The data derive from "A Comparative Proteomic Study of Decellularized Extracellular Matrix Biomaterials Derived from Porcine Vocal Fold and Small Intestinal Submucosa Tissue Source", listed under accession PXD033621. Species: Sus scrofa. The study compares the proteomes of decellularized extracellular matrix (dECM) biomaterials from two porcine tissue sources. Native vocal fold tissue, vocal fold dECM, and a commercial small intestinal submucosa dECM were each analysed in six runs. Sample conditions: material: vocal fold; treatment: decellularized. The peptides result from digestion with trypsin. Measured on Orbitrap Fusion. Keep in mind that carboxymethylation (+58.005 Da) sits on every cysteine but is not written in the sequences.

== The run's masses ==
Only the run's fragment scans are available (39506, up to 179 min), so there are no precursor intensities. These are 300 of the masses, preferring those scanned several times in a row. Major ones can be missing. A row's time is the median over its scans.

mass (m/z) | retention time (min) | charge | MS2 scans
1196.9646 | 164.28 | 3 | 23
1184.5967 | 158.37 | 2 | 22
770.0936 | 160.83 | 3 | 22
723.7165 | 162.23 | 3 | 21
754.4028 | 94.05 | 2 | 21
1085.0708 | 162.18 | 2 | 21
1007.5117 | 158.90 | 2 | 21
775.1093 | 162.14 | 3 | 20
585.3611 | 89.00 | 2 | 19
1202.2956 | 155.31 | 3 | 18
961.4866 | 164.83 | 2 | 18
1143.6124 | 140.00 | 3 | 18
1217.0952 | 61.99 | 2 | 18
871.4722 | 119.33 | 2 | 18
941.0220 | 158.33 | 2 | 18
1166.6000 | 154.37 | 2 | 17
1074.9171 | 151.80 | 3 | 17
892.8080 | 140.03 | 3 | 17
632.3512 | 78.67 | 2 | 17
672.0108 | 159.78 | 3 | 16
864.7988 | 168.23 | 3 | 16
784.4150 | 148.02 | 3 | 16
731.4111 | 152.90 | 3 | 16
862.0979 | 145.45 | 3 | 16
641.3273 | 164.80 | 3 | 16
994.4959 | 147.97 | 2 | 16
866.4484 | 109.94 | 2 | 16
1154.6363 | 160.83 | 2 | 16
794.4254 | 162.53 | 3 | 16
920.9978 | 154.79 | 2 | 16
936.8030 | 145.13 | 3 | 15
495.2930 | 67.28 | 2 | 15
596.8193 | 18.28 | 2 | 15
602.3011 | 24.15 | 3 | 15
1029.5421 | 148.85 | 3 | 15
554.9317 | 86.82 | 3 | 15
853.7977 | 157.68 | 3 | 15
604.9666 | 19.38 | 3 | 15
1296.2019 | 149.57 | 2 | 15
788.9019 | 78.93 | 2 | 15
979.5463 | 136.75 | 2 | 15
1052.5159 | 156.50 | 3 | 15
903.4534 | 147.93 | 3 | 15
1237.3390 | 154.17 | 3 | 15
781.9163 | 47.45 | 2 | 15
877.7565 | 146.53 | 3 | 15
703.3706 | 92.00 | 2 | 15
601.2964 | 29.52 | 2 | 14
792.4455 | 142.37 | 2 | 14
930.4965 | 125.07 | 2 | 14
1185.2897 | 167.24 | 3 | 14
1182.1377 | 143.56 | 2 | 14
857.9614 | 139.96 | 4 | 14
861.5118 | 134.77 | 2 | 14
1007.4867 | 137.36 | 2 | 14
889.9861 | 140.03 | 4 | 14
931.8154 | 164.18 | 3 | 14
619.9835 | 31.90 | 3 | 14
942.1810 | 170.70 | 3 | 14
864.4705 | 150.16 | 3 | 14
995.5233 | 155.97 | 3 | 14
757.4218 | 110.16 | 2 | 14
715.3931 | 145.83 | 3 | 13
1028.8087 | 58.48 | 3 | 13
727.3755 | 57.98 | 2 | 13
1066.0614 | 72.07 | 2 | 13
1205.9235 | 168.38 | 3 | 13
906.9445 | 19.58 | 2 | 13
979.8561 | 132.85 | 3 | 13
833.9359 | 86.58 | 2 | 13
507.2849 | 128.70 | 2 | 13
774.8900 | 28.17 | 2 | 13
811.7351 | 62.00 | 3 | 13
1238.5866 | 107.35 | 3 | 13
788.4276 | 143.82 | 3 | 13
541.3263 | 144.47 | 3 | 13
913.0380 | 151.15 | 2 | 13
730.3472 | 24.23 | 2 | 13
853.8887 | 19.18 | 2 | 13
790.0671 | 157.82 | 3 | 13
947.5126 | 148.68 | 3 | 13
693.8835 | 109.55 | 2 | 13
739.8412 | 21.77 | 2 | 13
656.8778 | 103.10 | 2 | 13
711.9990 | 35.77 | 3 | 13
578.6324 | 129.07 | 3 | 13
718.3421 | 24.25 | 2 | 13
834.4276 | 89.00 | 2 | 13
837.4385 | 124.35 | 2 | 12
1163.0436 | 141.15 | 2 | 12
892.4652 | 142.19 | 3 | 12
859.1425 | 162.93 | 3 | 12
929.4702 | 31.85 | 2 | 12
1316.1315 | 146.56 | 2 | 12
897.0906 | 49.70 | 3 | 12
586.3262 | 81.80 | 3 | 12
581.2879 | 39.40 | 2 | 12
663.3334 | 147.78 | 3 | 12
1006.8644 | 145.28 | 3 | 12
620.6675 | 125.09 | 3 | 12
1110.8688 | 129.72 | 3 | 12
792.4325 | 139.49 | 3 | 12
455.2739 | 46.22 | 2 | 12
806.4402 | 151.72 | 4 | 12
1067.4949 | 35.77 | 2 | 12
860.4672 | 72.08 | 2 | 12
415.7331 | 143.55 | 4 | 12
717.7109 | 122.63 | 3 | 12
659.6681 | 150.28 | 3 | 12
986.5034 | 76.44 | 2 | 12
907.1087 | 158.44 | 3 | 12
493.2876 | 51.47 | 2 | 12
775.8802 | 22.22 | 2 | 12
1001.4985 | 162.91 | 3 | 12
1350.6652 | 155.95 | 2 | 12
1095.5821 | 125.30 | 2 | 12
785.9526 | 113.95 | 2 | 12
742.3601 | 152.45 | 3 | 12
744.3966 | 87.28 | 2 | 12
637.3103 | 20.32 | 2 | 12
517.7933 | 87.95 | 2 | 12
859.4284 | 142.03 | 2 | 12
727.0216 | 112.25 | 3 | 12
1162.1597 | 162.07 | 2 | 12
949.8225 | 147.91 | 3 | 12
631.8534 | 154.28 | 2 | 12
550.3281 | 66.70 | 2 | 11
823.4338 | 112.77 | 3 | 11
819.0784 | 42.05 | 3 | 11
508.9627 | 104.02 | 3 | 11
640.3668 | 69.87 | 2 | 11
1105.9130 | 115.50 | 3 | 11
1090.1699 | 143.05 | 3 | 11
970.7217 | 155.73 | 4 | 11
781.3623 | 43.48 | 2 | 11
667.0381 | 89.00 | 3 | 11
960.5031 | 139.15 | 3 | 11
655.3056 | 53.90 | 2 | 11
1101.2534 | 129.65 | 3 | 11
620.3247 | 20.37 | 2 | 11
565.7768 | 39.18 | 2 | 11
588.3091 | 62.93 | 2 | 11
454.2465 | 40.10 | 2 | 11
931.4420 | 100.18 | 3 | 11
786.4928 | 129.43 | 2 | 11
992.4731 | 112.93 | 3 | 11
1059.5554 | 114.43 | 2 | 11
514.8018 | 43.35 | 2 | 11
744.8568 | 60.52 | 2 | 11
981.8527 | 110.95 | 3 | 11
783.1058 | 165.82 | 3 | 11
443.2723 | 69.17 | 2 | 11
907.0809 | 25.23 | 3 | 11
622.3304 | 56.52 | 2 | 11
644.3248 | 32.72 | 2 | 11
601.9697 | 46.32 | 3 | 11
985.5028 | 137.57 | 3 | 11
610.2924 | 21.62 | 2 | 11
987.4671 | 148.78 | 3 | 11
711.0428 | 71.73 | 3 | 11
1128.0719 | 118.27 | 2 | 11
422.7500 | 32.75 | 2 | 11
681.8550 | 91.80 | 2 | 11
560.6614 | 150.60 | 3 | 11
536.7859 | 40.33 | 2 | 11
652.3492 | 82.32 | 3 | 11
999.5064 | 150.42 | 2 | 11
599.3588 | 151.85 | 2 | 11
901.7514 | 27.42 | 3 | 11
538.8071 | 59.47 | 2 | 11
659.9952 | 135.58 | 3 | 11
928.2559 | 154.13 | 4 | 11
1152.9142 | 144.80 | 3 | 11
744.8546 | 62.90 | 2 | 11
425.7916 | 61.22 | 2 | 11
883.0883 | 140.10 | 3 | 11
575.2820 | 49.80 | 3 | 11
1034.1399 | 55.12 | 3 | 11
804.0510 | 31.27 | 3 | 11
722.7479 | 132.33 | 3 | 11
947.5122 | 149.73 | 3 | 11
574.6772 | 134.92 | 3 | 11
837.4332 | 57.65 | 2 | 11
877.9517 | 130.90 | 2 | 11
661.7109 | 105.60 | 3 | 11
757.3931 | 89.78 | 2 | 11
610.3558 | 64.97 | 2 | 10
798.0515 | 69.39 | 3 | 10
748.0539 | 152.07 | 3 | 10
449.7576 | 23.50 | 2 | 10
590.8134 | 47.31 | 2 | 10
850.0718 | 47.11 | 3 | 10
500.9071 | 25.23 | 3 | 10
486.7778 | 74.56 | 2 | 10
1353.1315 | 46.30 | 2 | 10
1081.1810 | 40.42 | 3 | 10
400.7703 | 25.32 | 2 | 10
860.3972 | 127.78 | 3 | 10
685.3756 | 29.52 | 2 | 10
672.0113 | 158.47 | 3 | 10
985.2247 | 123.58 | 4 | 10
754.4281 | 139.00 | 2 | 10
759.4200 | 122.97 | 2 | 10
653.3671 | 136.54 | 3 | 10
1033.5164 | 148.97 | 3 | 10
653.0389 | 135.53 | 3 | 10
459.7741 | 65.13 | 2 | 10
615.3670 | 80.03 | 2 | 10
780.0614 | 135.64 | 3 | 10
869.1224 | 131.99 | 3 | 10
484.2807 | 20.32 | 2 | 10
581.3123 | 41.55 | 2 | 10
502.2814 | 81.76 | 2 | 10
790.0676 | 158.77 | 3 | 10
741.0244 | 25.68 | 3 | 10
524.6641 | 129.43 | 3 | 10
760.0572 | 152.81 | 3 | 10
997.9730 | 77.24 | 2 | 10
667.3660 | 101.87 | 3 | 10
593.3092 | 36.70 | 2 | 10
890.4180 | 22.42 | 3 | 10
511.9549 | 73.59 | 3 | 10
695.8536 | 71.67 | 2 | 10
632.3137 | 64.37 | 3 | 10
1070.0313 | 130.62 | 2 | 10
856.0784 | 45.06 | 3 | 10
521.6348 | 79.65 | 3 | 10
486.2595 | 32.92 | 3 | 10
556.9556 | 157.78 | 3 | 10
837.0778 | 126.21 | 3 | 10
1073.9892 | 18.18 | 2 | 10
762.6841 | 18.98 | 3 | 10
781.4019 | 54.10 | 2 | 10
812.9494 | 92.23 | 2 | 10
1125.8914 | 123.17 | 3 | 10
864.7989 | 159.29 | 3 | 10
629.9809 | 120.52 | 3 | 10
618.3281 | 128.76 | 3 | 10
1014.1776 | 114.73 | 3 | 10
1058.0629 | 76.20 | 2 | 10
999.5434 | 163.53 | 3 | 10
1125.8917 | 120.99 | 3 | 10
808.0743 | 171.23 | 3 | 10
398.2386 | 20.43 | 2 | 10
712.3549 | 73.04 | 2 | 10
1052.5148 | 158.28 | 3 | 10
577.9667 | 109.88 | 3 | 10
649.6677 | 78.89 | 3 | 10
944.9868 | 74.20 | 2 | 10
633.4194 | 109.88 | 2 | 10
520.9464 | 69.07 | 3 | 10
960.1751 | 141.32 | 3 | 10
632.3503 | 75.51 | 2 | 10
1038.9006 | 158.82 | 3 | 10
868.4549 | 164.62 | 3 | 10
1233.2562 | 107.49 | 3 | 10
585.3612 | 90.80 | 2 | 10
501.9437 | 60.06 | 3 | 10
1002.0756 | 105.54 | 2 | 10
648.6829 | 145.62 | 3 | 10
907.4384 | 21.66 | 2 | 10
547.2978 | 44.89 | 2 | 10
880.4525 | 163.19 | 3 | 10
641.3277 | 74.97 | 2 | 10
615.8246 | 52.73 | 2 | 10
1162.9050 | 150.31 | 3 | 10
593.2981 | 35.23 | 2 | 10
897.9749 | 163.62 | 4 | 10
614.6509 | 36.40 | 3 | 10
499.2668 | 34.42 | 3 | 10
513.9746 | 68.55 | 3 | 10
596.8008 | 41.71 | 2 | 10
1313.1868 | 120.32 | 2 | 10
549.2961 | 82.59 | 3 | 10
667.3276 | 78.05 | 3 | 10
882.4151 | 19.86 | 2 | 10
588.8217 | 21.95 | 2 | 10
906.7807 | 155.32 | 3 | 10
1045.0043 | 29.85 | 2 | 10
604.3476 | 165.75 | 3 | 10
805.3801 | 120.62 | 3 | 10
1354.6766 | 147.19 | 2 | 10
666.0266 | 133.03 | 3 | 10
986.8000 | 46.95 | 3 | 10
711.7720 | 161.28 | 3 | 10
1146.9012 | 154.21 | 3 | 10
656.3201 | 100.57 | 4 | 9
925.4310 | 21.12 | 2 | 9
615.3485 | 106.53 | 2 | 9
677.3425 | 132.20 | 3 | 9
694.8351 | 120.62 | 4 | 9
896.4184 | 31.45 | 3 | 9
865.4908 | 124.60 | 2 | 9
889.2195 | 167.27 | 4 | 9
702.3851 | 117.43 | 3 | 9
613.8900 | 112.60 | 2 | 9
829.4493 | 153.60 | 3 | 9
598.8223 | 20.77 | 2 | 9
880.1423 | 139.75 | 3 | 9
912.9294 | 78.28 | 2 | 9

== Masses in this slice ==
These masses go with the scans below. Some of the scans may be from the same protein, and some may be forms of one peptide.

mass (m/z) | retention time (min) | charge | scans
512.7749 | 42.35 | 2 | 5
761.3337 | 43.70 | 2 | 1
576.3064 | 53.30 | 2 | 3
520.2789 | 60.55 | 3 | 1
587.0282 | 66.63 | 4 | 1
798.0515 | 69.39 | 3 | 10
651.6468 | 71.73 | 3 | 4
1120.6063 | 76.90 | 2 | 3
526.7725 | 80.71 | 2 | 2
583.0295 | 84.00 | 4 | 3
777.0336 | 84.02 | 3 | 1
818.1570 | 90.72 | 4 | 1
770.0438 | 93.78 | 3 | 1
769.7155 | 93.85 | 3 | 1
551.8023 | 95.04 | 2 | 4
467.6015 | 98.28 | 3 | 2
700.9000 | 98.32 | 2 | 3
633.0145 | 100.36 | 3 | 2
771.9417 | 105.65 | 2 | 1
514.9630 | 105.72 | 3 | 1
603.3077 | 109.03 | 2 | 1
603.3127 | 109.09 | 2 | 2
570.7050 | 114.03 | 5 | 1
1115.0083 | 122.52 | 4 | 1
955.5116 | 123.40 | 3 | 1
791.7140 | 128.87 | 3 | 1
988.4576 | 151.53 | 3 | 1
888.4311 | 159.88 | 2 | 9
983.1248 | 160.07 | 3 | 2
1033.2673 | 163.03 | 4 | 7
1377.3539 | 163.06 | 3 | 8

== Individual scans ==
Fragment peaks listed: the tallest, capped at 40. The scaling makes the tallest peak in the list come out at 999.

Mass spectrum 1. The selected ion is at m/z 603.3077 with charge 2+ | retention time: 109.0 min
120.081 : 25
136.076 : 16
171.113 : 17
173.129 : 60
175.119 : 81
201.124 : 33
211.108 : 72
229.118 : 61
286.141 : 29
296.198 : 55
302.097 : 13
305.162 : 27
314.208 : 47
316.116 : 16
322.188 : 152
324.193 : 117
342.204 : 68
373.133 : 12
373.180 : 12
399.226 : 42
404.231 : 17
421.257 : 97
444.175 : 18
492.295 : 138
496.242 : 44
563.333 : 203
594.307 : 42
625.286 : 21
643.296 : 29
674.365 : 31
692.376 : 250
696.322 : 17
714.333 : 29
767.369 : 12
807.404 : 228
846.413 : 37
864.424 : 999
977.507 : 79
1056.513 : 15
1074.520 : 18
Hits:
  (fo)-ISLGDEAAVFR 60%
  IS(fo)LGDEAAVFR 25%
Peak labels for the leading candidate: 175.119 = y(1), 322.188 = y(2), 421.257 = y(3), 492.295 = y(4), 563.333 = y(5), 692.376 = y(6), 807.404 = y(7), 864.424 = y(8), 977.507 = y(9), 229.118 = b(2), 342.204 = b(3), 399.226 = b(4), 643.296 = b(6), 714.333 = b(7), 305.162 = y(2)-NH3, 404.231 = y(3)-NH3, 674.365 = y(6)-H2O, 846.413 = y(8)-H2O, 211.108 = b(2)-H2O, 324.193 = b(3)-H2O, 496.242 = b(5)-H2O, 625.286 = b(6)-H2O, 696.322 = b(7)-H2O, 201.124 = a(2), 314.208 = a(3), 594.307 = p-H2O²⁺, 171.113 = int(LG), 286.141 = int(LGD), 302.097 = int(GDE), 316.116 = int(DEA), 120.081 = immonium F

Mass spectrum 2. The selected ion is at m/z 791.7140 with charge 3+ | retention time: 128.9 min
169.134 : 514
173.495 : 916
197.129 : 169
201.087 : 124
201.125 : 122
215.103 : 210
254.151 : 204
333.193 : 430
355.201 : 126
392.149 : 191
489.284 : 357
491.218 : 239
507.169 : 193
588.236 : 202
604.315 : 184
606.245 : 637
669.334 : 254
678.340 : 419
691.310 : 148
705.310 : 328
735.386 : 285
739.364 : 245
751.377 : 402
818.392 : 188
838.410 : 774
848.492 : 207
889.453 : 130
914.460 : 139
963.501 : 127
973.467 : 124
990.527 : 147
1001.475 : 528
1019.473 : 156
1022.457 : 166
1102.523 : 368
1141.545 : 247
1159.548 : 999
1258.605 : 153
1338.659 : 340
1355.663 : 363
Hits:
  VDFEDVIAEPVGTYSFDGVWK 99%
Peak labels: 333.193 = y(2), 489.284 = y(4), 604.315 = y(5), 751.377 = y(6), 838.410 = y(7), 1001.475 = y(8), 1102.523 = y(9), 1159.548 = y(10), 1258.605 = y(11), 1355.663 = y(12), 678.340 = y(12)²⁺, 215.103 = b(2), 491.218 = b(4), 606.245 = b(5), 705.310 = b(6), 818.392 = b(7), 1141.545 = y(10)-H2O, 1338.659 = y(12)-NH3, 669.334 = y(12)-H2O²⁺, 588.236 = b(5)-H2O, 169.134 = int(PV-CO), 197.129 = int(PV), 201.087 = int(AE), 254.151 = int(PVG), 355.201 = int(PVGT)

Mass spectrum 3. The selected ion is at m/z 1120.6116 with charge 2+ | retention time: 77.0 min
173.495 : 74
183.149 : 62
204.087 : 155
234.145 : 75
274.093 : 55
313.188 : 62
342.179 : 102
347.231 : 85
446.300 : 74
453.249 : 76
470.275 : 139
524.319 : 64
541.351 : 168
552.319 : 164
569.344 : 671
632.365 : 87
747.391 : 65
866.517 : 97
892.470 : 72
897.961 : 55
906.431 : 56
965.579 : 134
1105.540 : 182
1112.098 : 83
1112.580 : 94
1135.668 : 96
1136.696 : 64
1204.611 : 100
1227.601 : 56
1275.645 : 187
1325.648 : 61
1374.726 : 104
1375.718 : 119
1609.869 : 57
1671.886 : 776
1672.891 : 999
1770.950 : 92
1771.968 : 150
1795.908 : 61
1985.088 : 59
Hits:
  KQNVVPTVVAVGSDVDADVLSK 99%
Peak labels: 234.145 = y(2), 347.231 = y(3), 446.300 = y(4), 632.365 = y(6), 747.391 = y(7), 1105.540 = y(11), 1204.611 = y(12), 1275.645 = y(13), 1374.726 = y(14), 1671.886 = y(17), 1770.950 = y(18), 470.275 = b(4), 569.344 = b(5), 866.517 = b(8), 965.579 = b(9), 897.961 = b(18)²⁺, 453.249 = b(4)-NH3, 552.319 = b(5)-NH3, 541.351 = a(5), 1112.098 = p-NH3²⁺, 313.188 = int(NVV), 342.179 = int(QNV), 1375.718 = y(14) 13C, 1672.891 = y(17) 13C, 1771.968 = y(18) 13C

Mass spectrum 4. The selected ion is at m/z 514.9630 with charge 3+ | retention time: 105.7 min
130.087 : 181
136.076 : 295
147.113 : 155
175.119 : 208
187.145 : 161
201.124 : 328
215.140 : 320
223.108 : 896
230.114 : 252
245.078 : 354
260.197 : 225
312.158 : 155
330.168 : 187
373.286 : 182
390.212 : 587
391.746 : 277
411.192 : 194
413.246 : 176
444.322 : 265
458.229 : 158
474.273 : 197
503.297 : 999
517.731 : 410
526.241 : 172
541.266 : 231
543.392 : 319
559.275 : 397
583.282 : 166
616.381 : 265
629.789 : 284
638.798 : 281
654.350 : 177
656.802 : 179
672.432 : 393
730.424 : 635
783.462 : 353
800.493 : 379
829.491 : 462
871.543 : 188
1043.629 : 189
Hits:
  TQLDTLAQEVALLK 99%
Peak labels: 147.113 = y(1), 260.197 = y(2), 373.286 = y(3), 187.145 = y(3)²⁺, 444.322 = y(4), 543.392 = y(5), 672.432 = y(6), 800.493 = y(7), 230.114 = b(2), 458.229 = b(4), 559.275 = b(5), 130.087 = y(1)-NH3, 783.462 = y(7)-NH3, 391.746 = y(7)-H2O²⁺, 541.266 = b(5)-H2O, 654.350 = b(6)-H2O, 312.158 = int(LDT-H2O), 330.168 = int(LDT)
Probably co-isolated: GVDEVTIVNILTNR (3+), giving 175.119 = y(1), 390.212 = y(3), 503.297 = y(4), 616.381 = y(5), 730.424 = y(6), 829.491 = y(7), 1043.629 = y(9)

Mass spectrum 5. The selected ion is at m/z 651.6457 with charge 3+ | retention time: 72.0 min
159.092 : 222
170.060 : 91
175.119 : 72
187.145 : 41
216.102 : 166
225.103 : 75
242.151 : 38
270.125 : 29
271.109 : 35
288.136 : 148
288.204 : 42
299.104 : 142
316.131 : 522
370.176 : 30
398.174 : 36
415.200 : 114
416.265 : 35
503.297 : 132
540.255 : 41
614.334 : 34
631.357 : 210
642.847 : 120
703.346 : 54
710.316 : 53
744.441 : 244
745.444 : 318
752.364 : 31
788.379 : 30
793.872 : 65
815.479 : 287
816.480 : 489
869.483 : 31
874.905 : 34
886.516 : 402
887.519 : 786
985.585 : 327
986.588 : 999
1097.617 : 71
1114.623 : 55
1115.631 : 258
Hits: unidentified
Several fragments fit a peptide of similar m/z: WEVAALQSQLR (2+), giving 175.119 = y(1), 288.204 = y(2), 316.131 = b(2), 415.200 = b(3), 503.297 = y(4), 631.357 = y(5), 744.441 = y(6), 886.516 = y(8), 985.585 = y(9), 1114.623 = y(10)

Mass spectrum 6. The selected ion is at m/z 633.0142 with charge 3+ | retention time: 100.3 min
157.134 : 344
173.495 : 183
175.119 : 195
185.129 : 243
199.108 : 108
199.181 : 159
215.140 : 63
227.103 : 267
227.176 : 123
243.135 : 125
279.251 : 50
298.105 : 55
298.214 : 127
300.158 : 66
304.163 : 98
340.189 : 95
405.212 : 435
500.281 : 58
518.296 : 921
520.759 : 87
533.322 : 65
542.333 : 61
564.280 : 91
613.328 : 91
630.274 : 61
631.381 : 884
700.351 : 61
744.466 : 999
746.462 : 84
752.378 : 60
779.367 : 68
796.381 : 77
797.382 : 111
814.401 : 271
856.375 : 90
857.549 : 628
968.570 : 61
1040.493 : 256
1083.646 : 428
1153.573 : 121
Hits:
  ALLEGESNPEILILTER 99%
Peak labels: 175.119 = y(1), 304.163 = y(2), 405.212 = y(3), 518.296 = y(4), 631.381 = y(5), 744.466 = y(6), 857.549 = y(7), 1083.646 = y(9), 185.129 = b(2), 298.214 = b(3), 613.328 = b(6), 700.351 = b(7), 814.401 = b(8), 1040.493 = b(10), 1153.573 = b(11), 500.281 = y(4)-H2O, 533.322 = y(9)-H2O²⁺, 796.381 = b(8)-H2O, 157.134 = a(2), 199.108 = int(PE-CO), 199.181 = int(LL-CO), 215.140 = int(LT), 227.103 = int(PE), 227.176 = int(LL), 243.135 = int(LE), 300.158 = int(LEG), 340.189 = int(PEI)

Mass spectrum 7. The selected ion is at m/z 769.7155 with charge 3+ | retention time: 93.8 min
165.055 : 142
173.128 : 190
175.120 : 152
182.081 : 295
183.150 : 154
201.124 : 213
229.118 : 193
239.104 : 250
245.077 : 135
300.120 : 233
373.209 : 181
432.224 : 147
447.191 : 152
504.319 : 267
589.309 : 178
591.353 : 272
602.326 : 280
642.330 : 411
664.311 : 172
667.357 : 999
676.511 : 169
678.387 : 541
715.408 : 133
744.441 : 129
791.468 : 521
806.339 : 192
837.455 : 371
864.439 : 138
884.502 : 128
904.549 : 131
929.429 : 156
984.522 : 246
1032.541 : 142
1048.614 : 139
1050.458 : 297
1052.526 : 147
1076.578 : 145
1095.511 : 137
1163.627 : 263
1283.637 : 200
Hits:
  VEDEVNSGVSQDGSLLSSPFLK 90%
Peak labels: 504.319 = y(4), 591.353 = y(5), 678.387 = y(6), 791.468 = y(7), 904.549 = y(8), 1048.614 = y(10), 1163.627 = y(11), 229.118 = b(2), 929.429 = b(9), 1095.511 = y(21)-H2O²⁺, 201.124 = a(2)

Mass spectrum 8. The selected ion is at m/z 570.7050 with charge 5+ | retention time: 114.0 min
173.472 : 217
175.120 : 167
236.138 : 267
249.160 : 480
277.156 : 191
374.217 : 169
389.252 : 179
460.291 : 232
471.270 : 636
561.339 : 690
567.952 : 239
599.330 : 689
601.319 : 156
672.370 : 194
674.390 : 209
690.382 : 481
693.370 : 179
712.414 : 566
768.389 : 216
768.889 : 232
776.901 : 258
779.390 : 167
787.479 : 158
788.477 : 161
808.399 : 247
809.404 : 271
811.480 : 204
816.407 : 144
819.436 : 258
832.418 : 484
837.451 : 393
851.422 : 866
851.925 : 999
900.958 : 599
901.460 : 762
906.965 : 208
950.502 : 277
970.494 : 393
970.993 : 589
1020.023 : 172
Hits:
  YLN(deam)SFSHVGTGIVHAINQVVLGAPAGAR 40%
  YLNSFSHVGTGIVHAIN(deam)QVVLGAPAGAR 30%
  YLNSFSHVGTGIVHAINQ(deam)VVLGAPAGAR 10%
Peak labels for the leading candidate: 175.120 = y(1), 374.217 = y(4), 471.270 = y(5), 236.138 = y(5)²⁺, 599.330 = y(7), 712.414 = y(8), 811.480 = y(9), 277.156 = b(2), 970.494 = b(18)²⁺, 1020.023 = b(19)²⁺, 249.160 = a(2), 970.993 = b(18)²⁺ 13C

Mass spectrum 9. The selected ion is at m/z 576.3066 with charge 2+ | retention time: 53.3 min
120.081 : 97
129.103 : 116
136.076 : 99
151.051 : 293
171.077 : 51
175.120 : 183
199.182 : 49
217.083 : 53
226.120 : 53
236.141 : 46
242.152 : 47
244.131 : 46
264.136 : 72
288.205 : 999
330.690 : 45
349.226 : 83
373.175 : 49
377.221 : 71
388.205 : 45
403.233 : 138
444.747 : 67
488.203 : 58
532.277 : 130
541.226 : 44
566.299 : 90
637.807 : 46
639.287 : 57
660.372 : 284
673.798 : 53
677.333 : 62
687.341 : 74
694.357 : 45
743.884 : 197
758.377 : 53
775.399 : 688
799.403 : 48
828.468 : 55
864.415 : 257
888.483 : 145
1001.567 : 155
Hits:
  YLQSKEDLR 99%
Peak labels: 175.120 = y(1), 288.205 = y(2), 403.233 = y(3), 532.277 = y(4), 660.372 = y(5), 330.690 = y(5)²⁺, 864.415 = b(7), 377.221 = a(3), 242.152 = int(LQ), 373.175 = int(KED), 136.076 = immonium Y

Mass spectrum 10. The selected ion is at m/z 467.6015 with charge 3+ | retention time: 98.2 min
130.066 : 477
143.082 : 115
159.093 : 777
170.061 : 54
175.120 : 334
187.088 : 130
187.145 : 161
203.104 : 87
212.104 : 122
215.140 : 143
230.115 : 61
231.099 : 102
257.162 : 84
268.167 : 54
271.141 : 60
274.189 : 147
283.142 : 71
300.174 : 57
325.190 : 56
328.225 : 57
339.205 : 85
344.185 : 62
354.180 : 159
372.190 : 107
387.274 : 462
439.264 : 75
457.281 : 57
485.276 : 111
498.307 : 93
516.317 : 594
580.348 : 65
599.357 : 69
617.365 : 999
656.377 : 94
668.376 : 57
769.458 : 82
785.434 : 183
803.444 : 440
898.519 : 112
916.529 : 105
Hits:
  AAQTLLWTELVR 99%
Peak labels: 175.120 = y(1), 274.189 = y(2), 387.274 = y(3), 516.317 = y(4), 617.365 = y(5), 803.444 = y(6), 916.529 = y(7), 143.082 = b(2), 271.141 = b(3), 372.190 = b(4), 485.276 = b(5), 257.162 = y(2)-NH3, 498.307 = y(4)-H2O, 599.357 = y(5)-H2O, 785.434 = y(6)-H2O, 898.519 = y(7)-H2O, 656.377 = y(11)-H2O²⁺, 354.180 = b(4)-H2O, 580.348 = b(6)-H2O, 457.281 = a(5), 187.145 = int(TL-CO), 203.104 = int(TE-CO), 212.104 = int(QT-H2O), 215.140 = int(TL), 230.115 = int(QT), 231.099 = int(TE), 300.174 = int(LW), 328.225 = int(TLL), 344.185 = int(TEL), 159.093 = immonium W

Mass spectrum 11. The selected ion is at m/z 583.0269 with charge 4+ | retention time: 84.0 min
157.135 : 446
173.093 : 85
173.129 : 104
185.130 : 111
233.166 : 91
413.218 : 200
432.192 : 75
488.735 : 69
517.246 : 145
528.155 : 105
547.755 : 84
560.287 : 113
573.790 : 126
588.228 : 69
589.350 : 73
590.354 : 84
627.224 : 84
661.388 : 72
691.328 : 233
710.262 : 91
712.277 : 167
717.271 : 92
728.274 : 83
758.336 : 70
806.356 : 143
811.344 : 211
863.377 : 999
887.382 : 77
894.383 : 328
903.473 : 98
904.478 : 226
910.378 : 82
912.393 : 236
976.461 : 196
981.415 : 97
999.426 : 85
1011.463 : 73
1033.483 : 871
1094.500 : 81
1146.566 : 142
Hits:
  ALCNHDVTVTAIGIGDMFHEK 99%
Peak labels: 413.218 = y(3), 560.287 = y(4), 691.328 = y(5), 806.356 = y(6), 863.377 = y(7), 432.192 = y(7)²⁺, 976.461 = y(8), 488.735 = y(8)²⁺, 1033.483 = y(9), 517.246 = y(9)²⁺, 1146.566 = y(10), 573.790 = y(10)²⁺, 185.130 = b(2), 712.277 = b(6), 811.344 = b(7), 912.393 = b(8), 1011.463 = b(9), 894.383 = b(8)-H2O, 1094.500 = b(10)-H2O, 547.755 = b(10)-H2O²⁺, 157.135 = a(2), 173.093 = int(TA), 528.155 = int(CNHD)

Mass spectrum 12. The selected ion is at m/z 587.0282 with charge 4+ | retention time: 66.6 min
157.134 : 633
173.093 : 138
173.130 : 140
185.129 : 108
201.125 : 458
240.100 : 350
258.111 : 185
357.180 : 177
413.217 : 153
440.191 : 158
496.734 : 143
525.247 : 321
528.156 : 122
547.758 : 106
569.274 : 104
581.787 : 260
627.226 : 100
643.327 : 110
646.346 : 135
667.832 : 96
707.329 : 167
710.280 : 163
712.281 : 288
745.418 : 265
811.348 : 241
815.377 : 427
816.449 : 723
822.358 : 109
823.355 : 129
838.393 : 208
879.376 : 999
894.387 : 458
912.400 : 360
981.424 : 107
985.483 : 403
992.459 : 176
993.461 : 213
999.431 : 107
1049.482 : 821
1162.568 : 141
Relative to scan 11, the neutral mass is about 16.01 Da heavier. The peaks in common include that scan's b(2), b(6), b(7), b(8) and y(3). Shifted by that mass, divided by the ion's charge: scan 11's y(5) to 707.329, y(6) to 822.358, y(7) to 879.376, y(7)²⁺ to 440.191, y(8) to 992.459.
Hits:
  ALCNHDVTVTAIGIGDM(ox)FHEK 99%
Peak labels: 413.217 = y(3), 707.329 = y(5), 822.358 = y(6), 879.376 = y(7), 440.191 = y(7)²⁺, 992.459 = y(8), 496.734 = y(8)²⁺, 1049.482 = y(9), 525.247 = y(9)²⁺, 1162.568 = y(10), 581.787 = y(10)²⁺, 667.832 = y(12)²⁺, 569.274 = y(20)⁴⁺, 185.129 = b(2), 712.281 = b(6), 811.348 = b(7), 912.400 = b(8), 643.327 = y(5)-CH4SO, 815.377 = y(7)-CH4SO, 985.483 = y(9)-CH4SO, 894.387 = b(8)-H2O, 993.461 = b(9)-H2O, 547.758 = b(10)-H2O²⁺, 157.134 = a(2), 173.093 = int(TA), 173.130 = int(VT-CO), 201.125 = int(VT), 528.156 = int(CNHD)

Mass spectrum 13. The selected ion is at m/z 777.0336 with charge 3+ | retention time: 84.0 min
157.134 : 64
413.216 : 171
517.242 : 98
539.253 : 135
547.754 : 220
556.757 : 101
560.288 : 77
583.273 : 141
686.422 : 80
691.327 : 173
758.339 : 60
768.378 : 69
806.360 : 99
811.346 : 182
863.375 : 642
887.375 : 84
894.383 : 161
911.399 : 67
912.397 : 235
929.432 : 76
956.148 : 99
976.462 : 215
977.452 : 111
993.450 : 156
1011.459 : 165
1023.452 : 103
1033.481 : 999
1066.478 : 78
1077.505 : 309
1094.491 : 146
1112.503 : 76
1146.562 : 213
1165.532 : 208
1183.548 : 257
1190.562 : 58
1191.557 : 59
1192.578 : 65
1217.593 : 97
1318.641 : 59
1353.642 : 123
The same neutral mass as scan 11, in a different charge state and at about the same time. Shared peaks include that scan's y(4), y(5), y(6), y(7), y(8), y(9), y(9)²⁺ and y(10).
Hits:
  ALCNHDVTVTAIGIGDMFHEK 99%
Peak labels: 413.216 = y(3), 560.288 = y(4), 691.327 = y(5), 806.360 = y(6), 863.375 = y(7), 976.462 = y(8), 1033.481 = y(9), 517.242 = y(9)²⁺, 1146.562 = y(10), 1217.593 = y(11), 1318.641 = y(12), 811.346 = b(7), 912.397 = b(8), 1011.459 = b(9), 1112.503 = b(10), 556.757 = b(10)²⁺, 1183.548 = b(11), 1353.642 = b(13), 894.383 = b(8)-H2O, 993.450 = b(9)-H2O, 1094.491 = b(10)-H2O, 547.754 = b(10)-H2O²⁺, 1165.532 = b(11)-H2O, 583.273 = b(11)-H2O²⁺, 157.134 = a(2)

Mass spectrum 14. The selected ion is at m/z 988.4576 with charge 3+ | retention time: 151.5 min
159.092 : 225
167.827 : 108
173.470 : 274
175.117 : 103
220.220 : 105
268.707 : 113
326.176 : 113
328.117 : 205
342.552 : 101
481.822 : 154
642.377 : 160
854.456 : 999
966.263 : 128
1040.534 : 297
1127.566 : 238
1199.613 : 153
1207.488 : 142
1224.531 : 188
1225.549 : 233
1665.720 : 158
Hits:
  LLDDGFGM(ox)DPFPDDLTASWPDWALPR 90%
Peak labels: 175.117 = y(1), 642.377 = y(5), 854.456 = y(7), 1040.534 = y(8), 1127.566 = y(9), 1225.549 = y(21)²⁺, 1224.531 = b(11), 328.117 = int(PDD), 159.092 = immonium W

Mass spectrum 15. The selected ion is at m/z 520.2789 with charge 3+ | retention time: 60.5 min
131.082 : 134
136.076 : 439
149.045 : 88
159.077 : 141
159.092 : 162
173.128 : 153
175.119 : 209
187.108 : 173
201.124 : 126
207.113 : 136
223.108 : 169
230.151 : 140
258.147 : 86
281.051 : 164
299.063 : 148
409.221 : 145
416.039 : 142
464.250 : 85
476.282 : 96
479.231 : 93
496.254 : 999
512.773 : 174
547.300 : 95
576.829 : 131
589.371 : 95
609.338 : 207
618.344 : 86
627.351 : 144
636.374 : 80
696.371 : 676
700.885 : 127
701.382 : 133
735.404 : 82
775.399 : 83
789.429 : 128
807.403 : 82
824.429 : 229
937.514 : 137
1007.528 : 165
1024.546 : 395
Hits:
  ASFTKSLQSISSFR 99%
Peak labels: 175.119 = y(1), 409.221 = y(3), 496.254 = y(4), 609.338 = y(5), 696.371 = y(6), 824.429 = y(7), 937.514 = y(8), 1024.546 = y(9), 512.773 = y(9)²⁺, 576.829 = y(10)²⁺, 627.351 = y(11)²⁺, 700.885 = y(12)²⁺, 159.077 = b(2), 735.404 = b(7), 479.231 = y(4)-NH3, 807.403 = y(7)-NH3, 1007.528 = y(9)-NH3, 618.344 = y(11)-H2O²⁺, 131.082 = a(2), 173.128 = int(SL-CO), 201.124 = int(SL), 230.151 = int(TK), 464.250 = int(SFTK), 701.382 = y(12)²⁺ 13C

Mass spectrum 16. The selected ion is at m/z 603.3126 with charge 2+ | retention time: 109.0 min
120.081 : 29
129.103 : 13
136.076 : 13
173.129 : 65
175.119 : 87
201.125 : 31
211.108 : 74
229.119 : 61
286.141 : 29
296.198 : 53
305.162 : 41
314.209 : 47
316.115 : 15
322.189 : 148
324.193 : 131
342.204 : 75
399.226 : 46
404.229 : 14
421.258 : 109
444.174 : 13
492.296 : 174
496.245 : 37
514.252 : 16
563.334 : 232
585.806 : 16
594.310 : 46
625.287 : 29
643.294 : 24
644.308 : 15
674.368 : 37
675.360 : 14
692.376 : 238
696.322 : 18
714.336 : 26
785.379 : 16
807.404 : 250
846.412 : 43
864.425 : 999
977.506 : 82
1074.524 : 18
Hits:
  (fo)-ISLGDEAAVFR 65%
  IS(fo)LGDEAAVFR 25%
Peak labels for the leading candidate: 175.119 = y(1), 322.189 = y(2), 421.258 = y(3), 492.296 = y(4), 563.334 = y(5), 692.376 = y(6), 807.404 = y(7), 864.425 = y(8), 977.506 = y(9), 229.119 = b(2), 342.204 = b(3), 399.226 = b(4), 514.252 = b(5), 643.294 = b(6), 714.336 = b(7), 785.379 = b(8), 305.162 = y(2)-NH3, 404.229 = y(3)-NH3, 674.368 = y(6)-H2O, 846.412 = y(8)-H2O, 211.108 = b(2)-H2O, 324.193 = b(3)-H2O, 496.245 = b(5)-H2O, 625.287 = b(6)-H2O, 696.322 = b(7)-H2O, 201.125 = a(2), 314.209 = a(3), 594.310 = p-H2O²⁺, 286.141 = int(LGD), 316.115 = int(DEA), 120.081 = immonium F

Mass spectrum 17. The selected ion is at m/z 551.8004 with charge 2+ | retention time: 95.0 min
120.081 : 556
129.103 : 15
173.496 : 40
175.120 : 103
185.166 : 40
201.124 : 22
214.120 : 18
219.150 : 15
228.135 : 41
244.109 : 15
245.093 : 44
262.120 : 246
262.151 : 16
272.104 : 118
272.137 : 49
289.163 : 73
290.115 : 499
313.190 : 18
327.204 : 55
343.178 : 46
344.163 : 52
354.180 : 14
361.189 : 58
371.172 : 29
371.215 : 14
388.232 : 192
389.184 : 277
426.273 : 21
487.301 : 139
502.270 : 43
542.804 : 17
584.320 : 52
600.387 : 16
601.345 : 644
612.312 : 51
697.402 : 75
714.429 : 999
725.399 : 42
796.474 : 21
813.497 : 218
Hits:
  (fo)-NFVINVVNR 85%
Peak labels: 175.120 = y(1), 289.163 = y(2), 388.232 = y(3), 487.301 = y(4), 601.345 = y(5), 714.429 = y(6), 813.497 = y(7), 290.115 = b(2), 389.184 = b(3), 502.270 = b(4), 272.137 = y(2)-NH3, 584.320 = y(5)-NH3, 697.402 = y(6)-NH3, 796.474 = y(7)-NH3, 272.104 = b(2)-H2O, 371.172 = b(3)-H2O, 262.120 = a(2), 361.189 = a(3), 542.804 = p-H2O²⁺, 214.120 = int(NV), 228.135 = int(IN), 313.190 = int(NVV), 327.204 = int(VIN), 426.273 = int(VINV), 120.081 = immonium F

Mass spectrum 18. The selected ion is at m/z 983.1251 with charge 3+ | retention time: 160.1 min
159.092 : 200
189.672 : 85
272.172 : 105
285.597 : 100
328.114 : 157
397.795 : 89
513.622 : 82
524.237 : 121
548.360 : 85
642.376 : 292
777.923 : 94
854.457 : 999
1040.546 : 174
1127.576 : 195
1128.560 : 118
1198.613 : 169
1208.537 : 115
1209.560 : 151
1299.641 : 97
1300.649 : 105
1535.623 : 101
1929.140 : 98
Relative to scan 14, the neutral mass is about 16.00 Da lighter. Recurring here: that scan's y(5), y(7), y(8) and y(9). Moved by the same mass: scan 14's b(11) to 1208.537.
Hits:
  LLDDGFGMDPFPDDLTASWPDWALPR 90%
Peak labels: 272.172 = y(2), 642.376 = y(5), 854.457 = y(7), 1040.546 = y(8), 1127.576 = y(9), 1198.613 = y(10), 1299.641 = y(11), 1208.537 = b(11), 1535.623 = b(14), 328.114 = int(PDD), 159.092 = immonium W, 1300.649 = y(11) 13C

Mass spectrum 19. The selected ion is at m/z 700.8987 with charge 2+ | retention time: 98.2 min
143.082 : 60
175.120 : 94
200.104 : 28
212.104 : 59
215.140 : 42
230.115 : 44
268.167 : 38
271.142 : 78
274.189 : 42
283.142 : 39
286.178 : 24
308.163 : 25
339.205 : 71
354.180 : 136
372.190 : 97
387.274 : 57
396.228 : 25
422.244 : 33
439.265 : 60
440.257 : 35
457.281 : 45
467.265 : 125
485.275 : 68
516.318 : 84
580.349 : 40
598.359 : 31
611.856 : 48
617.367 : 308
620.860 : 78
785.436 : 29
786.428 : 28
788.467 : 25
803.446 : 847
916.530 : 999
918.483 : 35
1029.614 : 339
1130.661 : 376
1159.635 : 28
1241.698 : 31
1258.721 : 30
The same neutral mass as scan 10, at another charge and at about the same time. Shared peaks include that scan's b(5), y(1), y(2), y(3), y(4), y(5), y(6) and y(7).
Hits:
  AAQTLLWTELVR 99%
Peak labels: 175.120 = y(1), 274.189 = y(2), 387.274 = y(3), 516.318 = y(4), 617.367 = y(5), 803.446 = y(6), 916.530 = y(7), 1029.614 = y(8), 1130.661 = y(9), 1258.721 = y(10), 143.082 = b(2), 271.142 = b(3), 372.190 = b(4), 485.275 = b(5), 598.359 = b(6), 785.436 = y(6)-H2O, 1241.698 = y(10)-NH3, 620.860 = y(10)-H2O²⁺, 354.180 = b(4)-H2O, 467.265 = b(5)-H2O, 580.349 = b(6)-H2O, 457.281 = a(5), 200.104 = int(AQ), 212.104 = int(QT-H2O), 215.140 = int(TL), 230.115 = int(QT)

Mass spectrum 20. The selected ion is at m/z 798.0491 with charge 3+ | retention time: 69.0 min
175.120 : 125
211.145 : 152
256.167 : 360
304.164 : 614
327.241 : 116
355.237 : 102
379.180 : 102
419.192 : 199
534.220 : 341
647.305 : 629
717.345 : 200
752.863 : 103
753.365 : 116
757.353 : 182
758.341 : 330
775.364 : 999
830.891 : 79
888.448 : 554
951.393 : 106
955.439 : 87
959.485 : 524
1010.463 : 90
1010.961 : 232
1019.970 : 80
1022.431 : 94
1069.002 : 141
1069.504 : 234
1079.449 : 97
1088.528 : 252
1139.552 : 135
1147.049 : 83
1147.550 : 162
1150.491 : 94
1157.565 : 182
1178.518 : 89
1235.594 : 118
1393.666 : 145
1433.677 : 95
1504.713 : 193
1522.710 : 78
Hits:
  VGVVQYSHEGTFEAIQLDDER 99%
Peak labels: 175.120 = y(1), 304.164 = y(2), 419.192 = y(3), 534.220 = y(4), 647.305 = y(5), 775.364 = y(6), 888.448 = y(7), 959.485 = y(8), 1088.528 = y(9), 1235.594 = y(10), 1393.666 = y(12), 1522.710 = y(13), 955.439 = y(16)²⁺, 1069.002 = y(18)²⁺, 1147.049 = y(20)²⁺, 256.167 = b(3), 355.237 = b(4), 1157.565 = b(11), 1433.677 = b(13), 717.345 = b(13)²⁺, 1504.713 = b(14), 752.863 = b(14)²⁺, 757.353 = y(6)-H2O, 758.341 = y(6)-NH3, 379.180 = y(6)-H2O²⁺, 1010.463 = y(17)-H2O²⁺, 1010.961 = y(17)-NH3²⁺, 1139.552 = b(11)-H2O, 327.241 = a(4), 753.365 = b(14)²⁺ 13C, 1069.504 = y(18)²⁺ 13C, 1147.550 = y(20)²⁺ 13C

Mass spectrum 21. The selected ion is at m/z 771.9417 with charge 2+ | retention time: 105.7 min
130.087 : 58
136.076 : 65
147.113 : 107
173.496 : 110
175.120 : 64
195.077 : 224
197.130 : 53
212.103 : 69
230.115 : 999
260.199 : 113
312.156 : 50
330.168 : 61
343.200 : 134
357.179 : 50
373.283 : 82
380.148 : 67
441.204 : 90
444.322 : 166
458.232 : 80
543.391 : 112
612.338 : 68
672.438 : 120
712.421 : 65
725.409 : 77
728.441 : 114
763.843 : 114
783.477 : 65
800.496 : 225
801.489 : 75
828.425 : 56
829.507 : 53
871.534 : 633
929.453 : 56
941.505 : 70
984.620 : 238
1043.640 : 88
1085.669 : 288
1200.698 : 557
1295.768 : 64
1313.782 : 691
Same neutral mass as scan 4, at another charge and at about the same time. Shared peaks include that scan's b(4), y(1), y(2), y(3), y(4), y(5), y(6) and y(7).
Hits:
  TQLDTLAQEVALLK 99%
Peak labels: 147.113 = y(1), 260.199 = y(2), 373.283 = y(3), 444.322 = y(4), 543.391 = y(5), 672.438 = y(6), 800.496 = y(7), 871.534 = y(8), 984.620 = y(9), 1085.669 = y(10), 1200.698 = y(11), 1313.782 = y(12), 230.115 = b(2), 343.200 = b(3), 458.232 = b(4), 130.087 = y(1)-NH3, 783.477 = y(7)-NH3, 1295.768 = y(12)-H2O, 712.421 = y(13)-H2O²⁺, 212.103 = b(2)-H2O, 441.204 = b(4)-NH3, 312.156 = int(LDT-H2O), 330.168 = int(LDT), 357.179 = int(QLD)

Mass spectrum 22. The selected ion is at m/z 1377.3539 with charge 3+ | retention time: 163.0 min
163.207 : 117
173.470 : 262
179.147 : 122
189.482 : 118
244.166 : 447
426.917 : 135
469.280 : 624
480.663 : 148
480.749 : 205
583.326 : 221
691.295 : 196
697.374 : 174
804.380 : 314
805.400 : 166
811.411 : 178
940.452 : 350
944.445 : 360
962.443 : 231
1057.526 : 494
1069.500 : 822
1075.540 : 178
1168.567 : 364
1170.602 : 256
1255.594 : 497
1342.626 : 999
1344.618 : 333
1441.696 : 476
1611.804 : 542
Hits:
  ALDEFDLGTILTTDNPDLFINSIGLVSSVEENNNPQPK 90%
Peak labels: 244.166 = y(2), 469.280 = y(4), 583.326 = y(5), 697.374 = y(6), 811.411 = y(7), 940.452 = y(8), 1069.500 = y(9), 1168.567 = y(10), 1255.594 = y(11), 1342.626 = y(12), 1441.696 = y(13), 1611.804 = y(15), 691.295 = b(6), 804.380 = b(7), 962.443 = b(9), 1075.540 = b(10), 944.445 = b(9)-H2O, 1057.526 = b(10)-H2O, 1170.602 = b(11)-H2O

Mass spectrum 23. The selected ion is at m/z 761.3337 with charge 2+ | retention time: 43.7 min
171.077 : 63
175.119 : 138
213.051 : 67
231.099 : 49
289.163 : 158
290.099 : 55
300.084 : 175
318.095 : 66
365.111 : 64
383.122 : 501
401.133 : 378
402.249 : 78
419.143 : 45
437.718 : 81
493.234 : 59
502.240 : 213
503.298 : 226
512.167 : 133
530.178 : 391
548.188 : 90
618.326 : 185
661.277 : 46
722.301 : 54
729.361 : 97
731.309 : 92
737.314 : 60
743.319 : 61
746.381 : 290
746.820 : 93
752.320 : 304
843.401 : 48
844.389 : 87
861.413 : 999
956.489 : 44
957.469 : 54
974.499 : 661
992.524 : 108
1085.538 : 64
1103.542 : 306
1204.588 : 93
Hits:
  (fo)-SDSTEIDQDTINR 85%
Peak labels: 175.119 = y(1), 289.163 = y(2), 402.249 = y(3), 503.298 = y(4), 618.326 = y(5), 746.381 = y(6), 861.413 = y(7), 974.499 = y(8), 1103.542 = y(9), 1204.588 = y(10), 318.095 = b(3), 419.143 = b(4), 548.188 = b(5), 661.277 = b(6), 729.361 = y(6)-NH3, 843.401 = y(7)-H2O, 844.389 = y(7)-NH3, 956.489 = y(8)-H2O, 957.469 = y(8)-NH3, 1085.538 = y(9)-H2O, 213.051 = b(2)-H2O, 300.084 = b(3)-H2O, 401.133 = b(4)-H2O, 530.178 = b(5)-H2O, 290.099 = a(3), 231.099 = int(TE)

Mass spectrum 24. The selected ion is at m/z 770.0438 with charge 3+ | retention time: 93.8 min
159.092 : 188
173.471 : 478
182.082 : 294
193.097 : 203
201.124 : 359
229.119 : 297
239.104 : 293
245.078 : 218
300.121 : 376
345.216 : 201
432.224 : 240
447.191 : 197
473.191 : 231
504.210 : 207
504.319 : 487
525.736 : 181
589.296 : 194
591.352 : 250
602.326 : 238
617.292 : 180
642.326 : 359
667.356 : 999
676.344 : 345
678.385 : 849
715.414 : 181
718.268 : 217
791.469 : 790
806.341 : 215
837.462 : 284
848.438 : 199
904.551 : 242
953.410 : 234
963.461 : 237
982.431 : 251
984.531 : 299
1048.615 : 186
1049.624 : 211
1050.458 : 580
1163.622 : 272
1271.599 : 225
Relative to scan 7, the neutral mass is about 0.98 Da heavier. Recurring here: that scan's b(2), y(4), y(5), y(6), y(7), y(8), y(10) and y(11).
Hits:
  VEDEVN(deam)SGVSQDGSLLSSPFLK 70%
  VEDEVNSGVSQ(deam)DGSLLSSPFLK 15%
Peak labels for the leading candidate: 504.319 = y(4), 591.352 = y(5), 678.385 = y(6), 791.469 = y(7), 904.551 = y(8), 1048.615 = y(10), 1163.622 = y(11), 229.119 = b(2), 473.191 = b(4), 201.124 = a(2), 1049.624 = y(10) 13C

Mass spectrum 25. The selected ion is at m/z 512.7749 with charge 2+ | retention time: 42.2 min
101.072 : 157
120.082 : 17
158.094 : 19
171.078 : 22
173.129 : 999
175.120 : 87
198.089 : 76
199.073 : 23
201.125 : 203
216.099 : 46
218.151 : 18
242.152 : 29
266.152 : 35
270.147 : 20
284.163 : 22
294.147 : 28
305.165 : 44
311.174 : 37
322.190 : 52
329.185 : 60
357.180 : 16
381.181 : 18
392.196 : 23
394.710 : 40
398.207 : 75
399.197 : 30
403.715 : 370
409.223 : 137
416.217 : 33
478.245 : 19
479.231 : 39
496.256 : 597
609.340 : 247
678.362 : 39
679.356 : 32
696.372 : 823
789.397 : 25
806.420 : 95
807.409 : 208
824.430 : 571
Compared with scan 15, the neutral mass is about 534.28 Da lighter. Recurring here: that scan's y(1), y(3), y(4), y(5), y(6) and y(7). Moved by the same mass: scan 15's b(7) to 201.125 (b(2) here).
Hits:
  SLQSISSFR 99%
Peak labels: 175.120 = y(1), 322.190 = y(2), 409.223 = y(3), 496.256 = y(4), 609.340 = y(5), 696.372 = y(6), 824.430 = y(7), 201.125 = b(2), 329.185 = b(3), 416.217 = b(4), 158.094 = y(1)-NH3, 305.165 = y(2)-NH3, 392.196 = y(3)-NH3, 478.245 = y(4)-H2O, 479.231 = y(4)-NH3, 678.362 = y(6)-H2O, 806.420 = y(7)-H2O, 807.409 = y(7)-NH3, 403.715 = y(7)-H2O²⁺, 311.174 = b(3)-H2O, 398.207 = b(4)-H2O, 173.129 = a(2), 198.089 = int(QS-H2O), 216.099 = int(QS), 242.152 = int(LQ), 101.072 = immonium Q, 120.082 = immonium F

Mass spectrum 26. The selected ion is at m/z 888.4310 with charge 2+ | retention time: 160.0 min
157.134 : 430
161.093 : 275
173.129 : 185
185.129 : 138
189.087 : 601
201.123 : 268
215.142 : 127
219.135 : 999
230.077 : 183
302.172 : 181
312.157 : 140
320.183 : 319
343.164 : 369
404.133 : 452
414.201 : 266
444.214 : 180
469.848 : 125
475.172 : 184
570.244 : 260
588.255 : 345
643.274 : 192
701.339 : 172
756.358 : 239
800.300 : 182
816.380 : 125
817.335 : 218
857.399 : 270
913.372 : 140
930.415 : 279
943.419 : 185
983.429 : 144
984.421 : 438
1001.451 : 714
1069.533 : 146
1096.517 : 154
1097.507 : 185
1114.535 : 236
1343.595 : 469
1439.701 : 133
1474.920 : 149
Hits: no reliable match

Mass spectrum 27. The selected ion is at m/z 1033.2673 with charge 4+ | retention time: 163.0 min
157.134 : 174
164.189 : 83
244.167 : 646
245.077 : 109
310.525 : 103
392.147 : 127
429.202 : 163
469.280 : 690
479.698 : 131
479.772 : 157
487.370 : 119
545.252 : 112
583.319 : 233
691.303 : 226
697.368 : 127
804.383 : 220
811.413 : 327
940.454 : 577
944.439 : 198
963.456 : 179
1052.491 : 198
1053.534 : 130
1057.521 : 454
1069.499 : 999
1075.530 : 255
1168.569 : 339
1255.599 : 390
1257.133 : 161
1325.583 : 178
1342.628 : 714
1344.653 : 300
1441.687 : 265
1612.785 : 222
The same neutral mass as scan 22, at another charge and at about the same time. The peaks in common include scan 22's y(6), y(7), y(8), y(9), y(10), y(11), y(12) and y(13).
Hits:
  ALDEFDLGTILTTDNPDLFINSIGLVSSVEENNNPQPK 90%
Peak labels: 244.167 = y(2), 469.280 = y(4), 583.319 = y(5), 697.368 = y(6), 811.413 = y(7), 940.454 = y(8), 1069.499 = y(9), 1168.569 = y(10), 1255.599 = y(11), 1342.628 = y(12), 1441.687 = y(13), 429.202 = b(4), 691.303 = b(6), 804.383 = b(7), 1075.530 = b(10), 944.439 = b(9)-H2O, 1057.521 = b(10)-H2O, 157.134 = a(2), 245.077 = int(DE), 392.147 = int(DEF)

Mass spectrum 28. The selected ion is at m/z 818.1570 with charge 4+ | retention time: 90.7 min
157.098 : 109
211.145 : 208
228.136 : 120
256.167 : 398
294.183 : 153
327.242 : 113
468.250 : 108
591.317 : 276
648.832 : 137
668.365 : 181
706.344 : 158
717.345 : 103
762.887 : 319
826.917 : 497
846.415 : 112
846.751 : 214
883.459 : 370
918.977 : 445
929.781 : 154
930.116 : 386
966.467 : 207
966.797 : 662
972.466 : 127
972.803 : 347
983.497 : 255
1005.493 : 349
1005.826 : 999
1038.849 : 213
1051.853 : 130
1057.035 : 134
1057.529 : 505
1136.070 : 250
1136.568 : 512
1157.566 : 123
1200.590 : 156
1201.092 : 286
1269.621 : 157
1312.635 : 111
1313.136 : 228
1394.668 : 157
Relative to scan 20, this peptide measures about 877.47 Da heavier. Shared peaks include that scan's b(3), b(11) and b(13)²⁺.
Hits:
  VGVVQYSHEGTFEAIQLDDERIDSLSSFK 99%
Peak labels: 294.183 = y(2), 468.250 = y(4), 668.365 = y(6), 591.317 = y(10)²⁺, 648.832 = y(11)²⁺, 706.344 = y(12)²⁺, 762.887 = y(13)²⁺, 826.917 = y(14)²⁺, 883.459 = y(15)²⁺, 918.977 = y(16)²⁺, 983.497 = y(17)²⁺, 1057.035 = y(18)²⁺, 1136.070 = y(20)²⁺, 1200.590 = y(21)²⁺, 846.415 = y(22)³⁺, 1312.635 = y(23)²⁺, 929.781 = y(24)³⁺, 972.466 = y(25)³⁺, 1005.493 = y(26)³⁺, 1057.529 = y(28)³⁺, 157.098 = b(2), 256.167 = b(3), 1157.566 = b(11), 717.345 = b(13)²⁺, 228.136 = int(VQ), 846.751 = y(22)³⁺ 13C, 930.116 = y(24)³⁺ 13C, 972.803 = y(25)³⁺ 13C, 1005.826 = y(26)³⁺ 13C, 1136.568 = y(20)²⁺ 13C, 1201.092 = y(21)²⁺ 13C, 1313.136 = y(23)²⁺ 13C

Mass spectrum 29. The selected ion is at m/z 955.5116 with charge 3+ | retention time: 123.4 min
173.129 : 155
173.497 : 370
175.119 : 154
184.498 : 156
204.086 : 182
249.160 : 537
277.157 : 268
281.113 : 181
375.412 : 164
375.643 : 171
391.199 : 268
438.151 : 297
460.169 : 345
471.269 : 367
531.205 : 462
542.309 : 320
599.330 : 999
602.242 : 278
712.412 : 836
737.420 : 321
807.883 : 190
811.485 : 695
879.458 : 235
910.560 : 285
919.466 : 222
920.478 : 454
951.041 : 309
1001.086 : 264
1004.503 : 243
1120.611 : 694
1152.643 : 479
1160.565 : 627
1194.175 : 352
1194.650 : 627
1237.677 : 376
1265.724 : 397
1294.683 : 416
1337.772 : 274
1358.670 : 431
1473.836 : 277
Hits:
  YLNSFSH(ox)VGTGIVHAINQVVLGAPAGAR 70%
Peak labels: 175.119 = y(1), 471.269 = y(5), 542.309 = y(6), 599.330 = y(7), 712.412 = y(8), 811.485 = y(9), 910.560 = y(10), 1152.643 = y(12), 1265.724 = y(13), 1473.836 = y(15), 737.420 = y(15)²⁺, 951.041 = y(20)²⁺, 1120.611 = y(23)²⁺, 1237.677 = y(25)²⁺, 1294.683 = y(26)²⁺, 277.157 = b(2), 391.199 = b(3), 249.160 = a(2)

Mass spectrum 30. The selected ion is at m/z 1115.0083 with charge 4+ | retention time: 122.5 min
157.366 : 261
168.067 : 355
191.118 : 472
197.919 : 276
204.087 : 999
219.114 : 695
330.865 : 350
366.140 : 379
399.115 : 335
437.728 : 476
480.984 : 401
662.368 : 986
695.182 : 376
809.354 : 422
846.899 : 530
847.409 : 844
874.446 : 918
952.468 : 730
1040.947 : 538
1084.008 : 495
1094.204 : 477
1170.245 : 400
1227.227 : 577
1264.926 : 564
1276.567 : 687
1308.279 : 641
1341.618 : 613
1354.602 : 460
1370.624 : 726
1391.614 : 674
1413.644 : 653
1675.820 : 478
Hits:
  FAESTEISELAHNFVMVN(deam)LEDEEEPKDEDFSPDGGYIPR 55%
  FAESTEISELAHNFVMVNLEDEEEPKDEDFSPDGGYIPR with an M+1 precursor 20%
Peak labels for the leading candidate: 662.368 = y(6), 874.446 = y(8), 437.728 = y(8)²⁺, 846.899 = y(15)²⁺, 1276.567 = y(22)²⁺, 1391.614 = y(24)²⁺, 1227.227 = y(32)³⁺, 1264.926 = y(33)³⁺, 1341.618 = y(35)³⁺, 1370.624 = y(36)³⁺, 1413.644 = y(37)³⁺, 219.114 = b(2), 1675.820 = b(15), 191.118 = a(2)

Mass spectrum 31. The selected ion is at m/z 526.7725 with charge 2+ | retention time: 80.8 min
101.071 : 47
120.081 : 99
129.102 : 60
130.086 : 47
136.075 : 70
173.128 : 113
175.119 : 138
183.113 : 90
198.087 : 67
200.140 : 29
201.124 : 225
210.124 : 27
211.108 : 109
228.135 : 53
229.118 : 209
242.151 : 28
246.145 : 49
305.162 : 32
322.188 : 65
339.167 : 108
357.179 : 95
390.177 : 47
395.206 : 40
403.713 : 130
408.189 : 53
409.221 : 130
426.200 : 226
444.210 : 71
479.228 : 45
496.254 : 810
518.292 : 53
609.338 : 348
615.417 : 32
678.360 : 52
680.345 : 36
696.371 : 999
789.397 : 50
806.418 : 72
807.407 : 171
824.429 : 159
Against scan 25, this peptide measures about 28.00 Da heavier. The peaks in common include that scan's y(1), y(2), y(3), y(4), y(5), y(6) and y(7). Moved by the same mass: that scan's b(2) to 229.118, b(3) to 357.179, b(4) to 444.210.
Hits:
  (fo)-SLQSISSFR 70%
  S(fo)LQSISSFR 20%
Peak labels for the leading candidate: 175.119 = y(1), 322.188 = y(2), 409.221 = y(3), 496.254 = y(4), 609.338 = y(5), 696.371 = y(6), 824.429 = y(7), 229.118 = b(2), 357.179 = b(3), 444.210 = b(4), 305.162 = y(2)-NH3, 479.228 = y(4)-NH3, 678.360 = y(6)-H2O, 806.418 = y(7)-H2O, 807.407 = y(7)-NH3, 403.713 = y(7)-H2O²⁺, 211.108 = b(2)-H2O, 339.167 = b(3)-H2O, 426.200 = b(4)-H2O, 201.124 = a(2), 242.151 = int(LQ), 101.071 = immonium Q, 120.081 = immonium F

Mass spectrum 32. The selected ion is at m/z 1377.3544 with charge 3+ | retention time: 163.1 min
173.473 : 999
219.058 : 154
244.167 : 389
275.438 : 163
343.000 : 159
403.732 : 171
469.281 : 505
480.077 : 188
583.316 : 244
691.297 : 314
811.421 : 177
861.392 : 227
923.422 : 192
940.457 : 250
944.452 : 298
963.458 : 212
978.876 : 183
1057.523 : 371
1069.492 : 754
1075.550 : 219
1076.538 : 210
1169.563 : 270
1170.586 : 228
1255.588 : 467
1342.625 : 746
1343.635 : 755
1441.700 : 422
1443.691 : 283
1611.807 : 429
Same neutral mass as scan 27, at another charge and at about the same time. Recurring here: scan 27's y(4), y(5), y(7), y(8), y(9), y(11), y(12) and y(13).
Hits:
  ALDEFDLGTILTTDNPDLFINSIGLVSSVEENNNPQPK 90%
Peak labels: 244.167 = y(2), 469.281 = y(4), 583.316 = y(5), 811.421 = y(7), 940.457 = y(8), 1069.492 = y(9), 1255.588 = y(11), 1342.625 = y(12), 1441.700 = y(13), 1611.807 = y(15), 691.297 = b(6), 861.392 = b(8), 1075.550 = b(10), 923.422 = y(8)-NH3, 944.452 = b(9)-H2O, 1057.523 = b(10)-H2O, 1170.586 = b(11)-H2O, 1343.635 = y(12) 13C

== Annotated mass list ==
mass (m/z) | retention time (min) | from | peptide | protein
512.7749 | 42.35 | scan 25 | SLQSISSFR | Collagen alpha-2(VI) chain (A0A480W6C8)
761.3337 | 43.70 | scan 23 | (fo)-SDSTEIDQDTINR | Collagen alpha-2(VI) chain (A0A480W6C8)
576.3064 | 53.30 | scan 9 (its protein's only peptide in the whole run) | YLQSKEDLR | SYNE2 (rests on one peptide)
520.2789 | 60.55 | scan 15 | ASFTKSLQSISSFR | Collagen alpha-2(VI) chain (A0A480W6C8)
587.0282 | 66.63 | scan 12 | ALCNHDVTVTAIGIGDM(ox)FHEK | Collagen alpha-2(VI) chain (A0A480W6C8)
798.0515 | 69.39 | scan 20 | VGVVQYSHEGTFEAIQLDDER | Collagen alpha-2(VI) chain (A0A480W6C8)
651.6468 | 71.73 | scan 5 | no label | -
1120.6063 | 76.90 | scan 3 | KQNVVPTVVAVGSDVDADVLSK | Collagen alpha-2(VI) chain (A0A480W6C8)
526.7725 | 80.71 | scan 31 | (fo)-SLQSISSFR (site uncertain) | Collagen alpha-2(VI) chain (A0A480W6C8)
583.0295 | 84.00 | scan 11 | ALCNHDVTVTAIGIGDMFHEK | Collagen alpha-2(VI) chain (A0A480W6C8)
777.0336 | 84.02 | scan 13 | ALCNHDVTVTAIGIGDMFHEK | Collagen alpha-2(VI) chain (A0A480W6C8)
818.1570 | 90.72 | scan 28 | VGVVQYSHEGTFEAIQLDDERIDSLSSFK | Collagen alpha-2(VI) chain (A0A480W6C8)
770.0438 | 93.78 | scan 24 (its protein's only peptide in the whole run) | VEDEVN(deam)SGVSQDGSLLSSPFLK (uncertain) | Uncharacterized protein (A0A5G2R965) (rests on one peptide)
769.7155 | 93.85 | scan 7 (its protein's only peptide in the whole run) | VEDEVNSGVSQDGSLLSSPFLK | Uncharacterized protein (A0A5G2R965) (rests on one peptide)
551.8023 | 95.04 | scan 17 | (fo)-NFVINVVNR | Collagen alpha-2(VI) chain (A0A480W6C8)
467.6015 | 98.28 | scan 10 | AAQTLLWTELVR | NDUFS8
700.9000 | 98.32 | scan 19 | AAQTLLWTELVR | NDUFS8
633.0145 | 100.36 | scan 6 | ALLEGESNPEILILTER | IF rod domain-containing protein (A0A8D1IC22)
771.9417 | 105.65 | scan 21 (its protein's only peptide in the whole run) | TQLDTLAQEVALLK | CLEC3B (rests on one peptide)
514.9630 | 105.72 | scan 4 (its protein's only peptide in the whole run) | TQLDTLAQEVALLK | CLEC3B (rests on one peptide)
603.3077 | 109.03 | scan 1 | (fo)-ISLGDEAAVFR (site uncertain) | Collagen alpha-2(VI) chain (A0A480W6C8)
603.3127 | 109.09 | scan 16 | (fo)-ISLGDEAAVFR (site uncertain) | Collagen alpha-2(VI) chain (A0A480W6C8)
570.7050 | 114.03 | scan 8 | YLN(deam)SFSHVGTGIVHAINQVVLGAPAGAR (only a guess) | Collagen alpha-2(VI) chain (A0A480W6C8), if the peptide is right
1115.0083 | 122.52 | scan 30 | FAESTEISELAHNFVMVN(deam)LEDEEEPKDEDFSPDGGYIPR (uncertain) | TXNDC12, if the peptide is right
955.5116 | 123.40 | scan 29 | YLNSFSH(ox)VGTGIVHAINQVVLGAPAGAR (uncertain) | Collagen alpha-2(VI) chain (A0A480W6C8), if the peptide is right
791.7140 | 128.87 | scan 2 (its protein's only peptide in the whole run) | VDFEDVIAEPVGTYSFDGVWK | CAV3 (rests on one peptide)
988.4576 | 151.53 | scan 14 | LLDDGFGM(ox)DPFPDDLTASWPDWALPR | HSPB8
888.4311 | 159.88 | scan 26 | no label | -
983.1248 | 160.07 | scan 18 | LLDDGFGMDPFPDDLTASWPDWALPR | HSPB8
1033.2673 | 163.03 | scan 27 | ALDEFDLGTILTTDNPDLFINSIGLVSSVEENNNPQPK | Prenylcysteine oxidase 1 (A0A8D0SAL8)
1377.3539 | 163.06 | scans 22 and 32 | ALDEFDLGTILTTDNPDLFINSIGLVSSVEENNNPQPK | Prenylcysteine oxidase 1 (A0A8D0SAL8)

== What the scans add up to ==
- Scans 1, 3, 11, 12, 13, 15, 16, 17, 20, 23, 25, 28 and 31: 9 peptides of Collagen alpha-2(VI) chain (A0A480W6C8). These scans cover residues 124-137, 229-241, 644-652, 668-696, 754-774 and 974-1006 of its 1027 residues. Scans 8 and 29 may belong here too.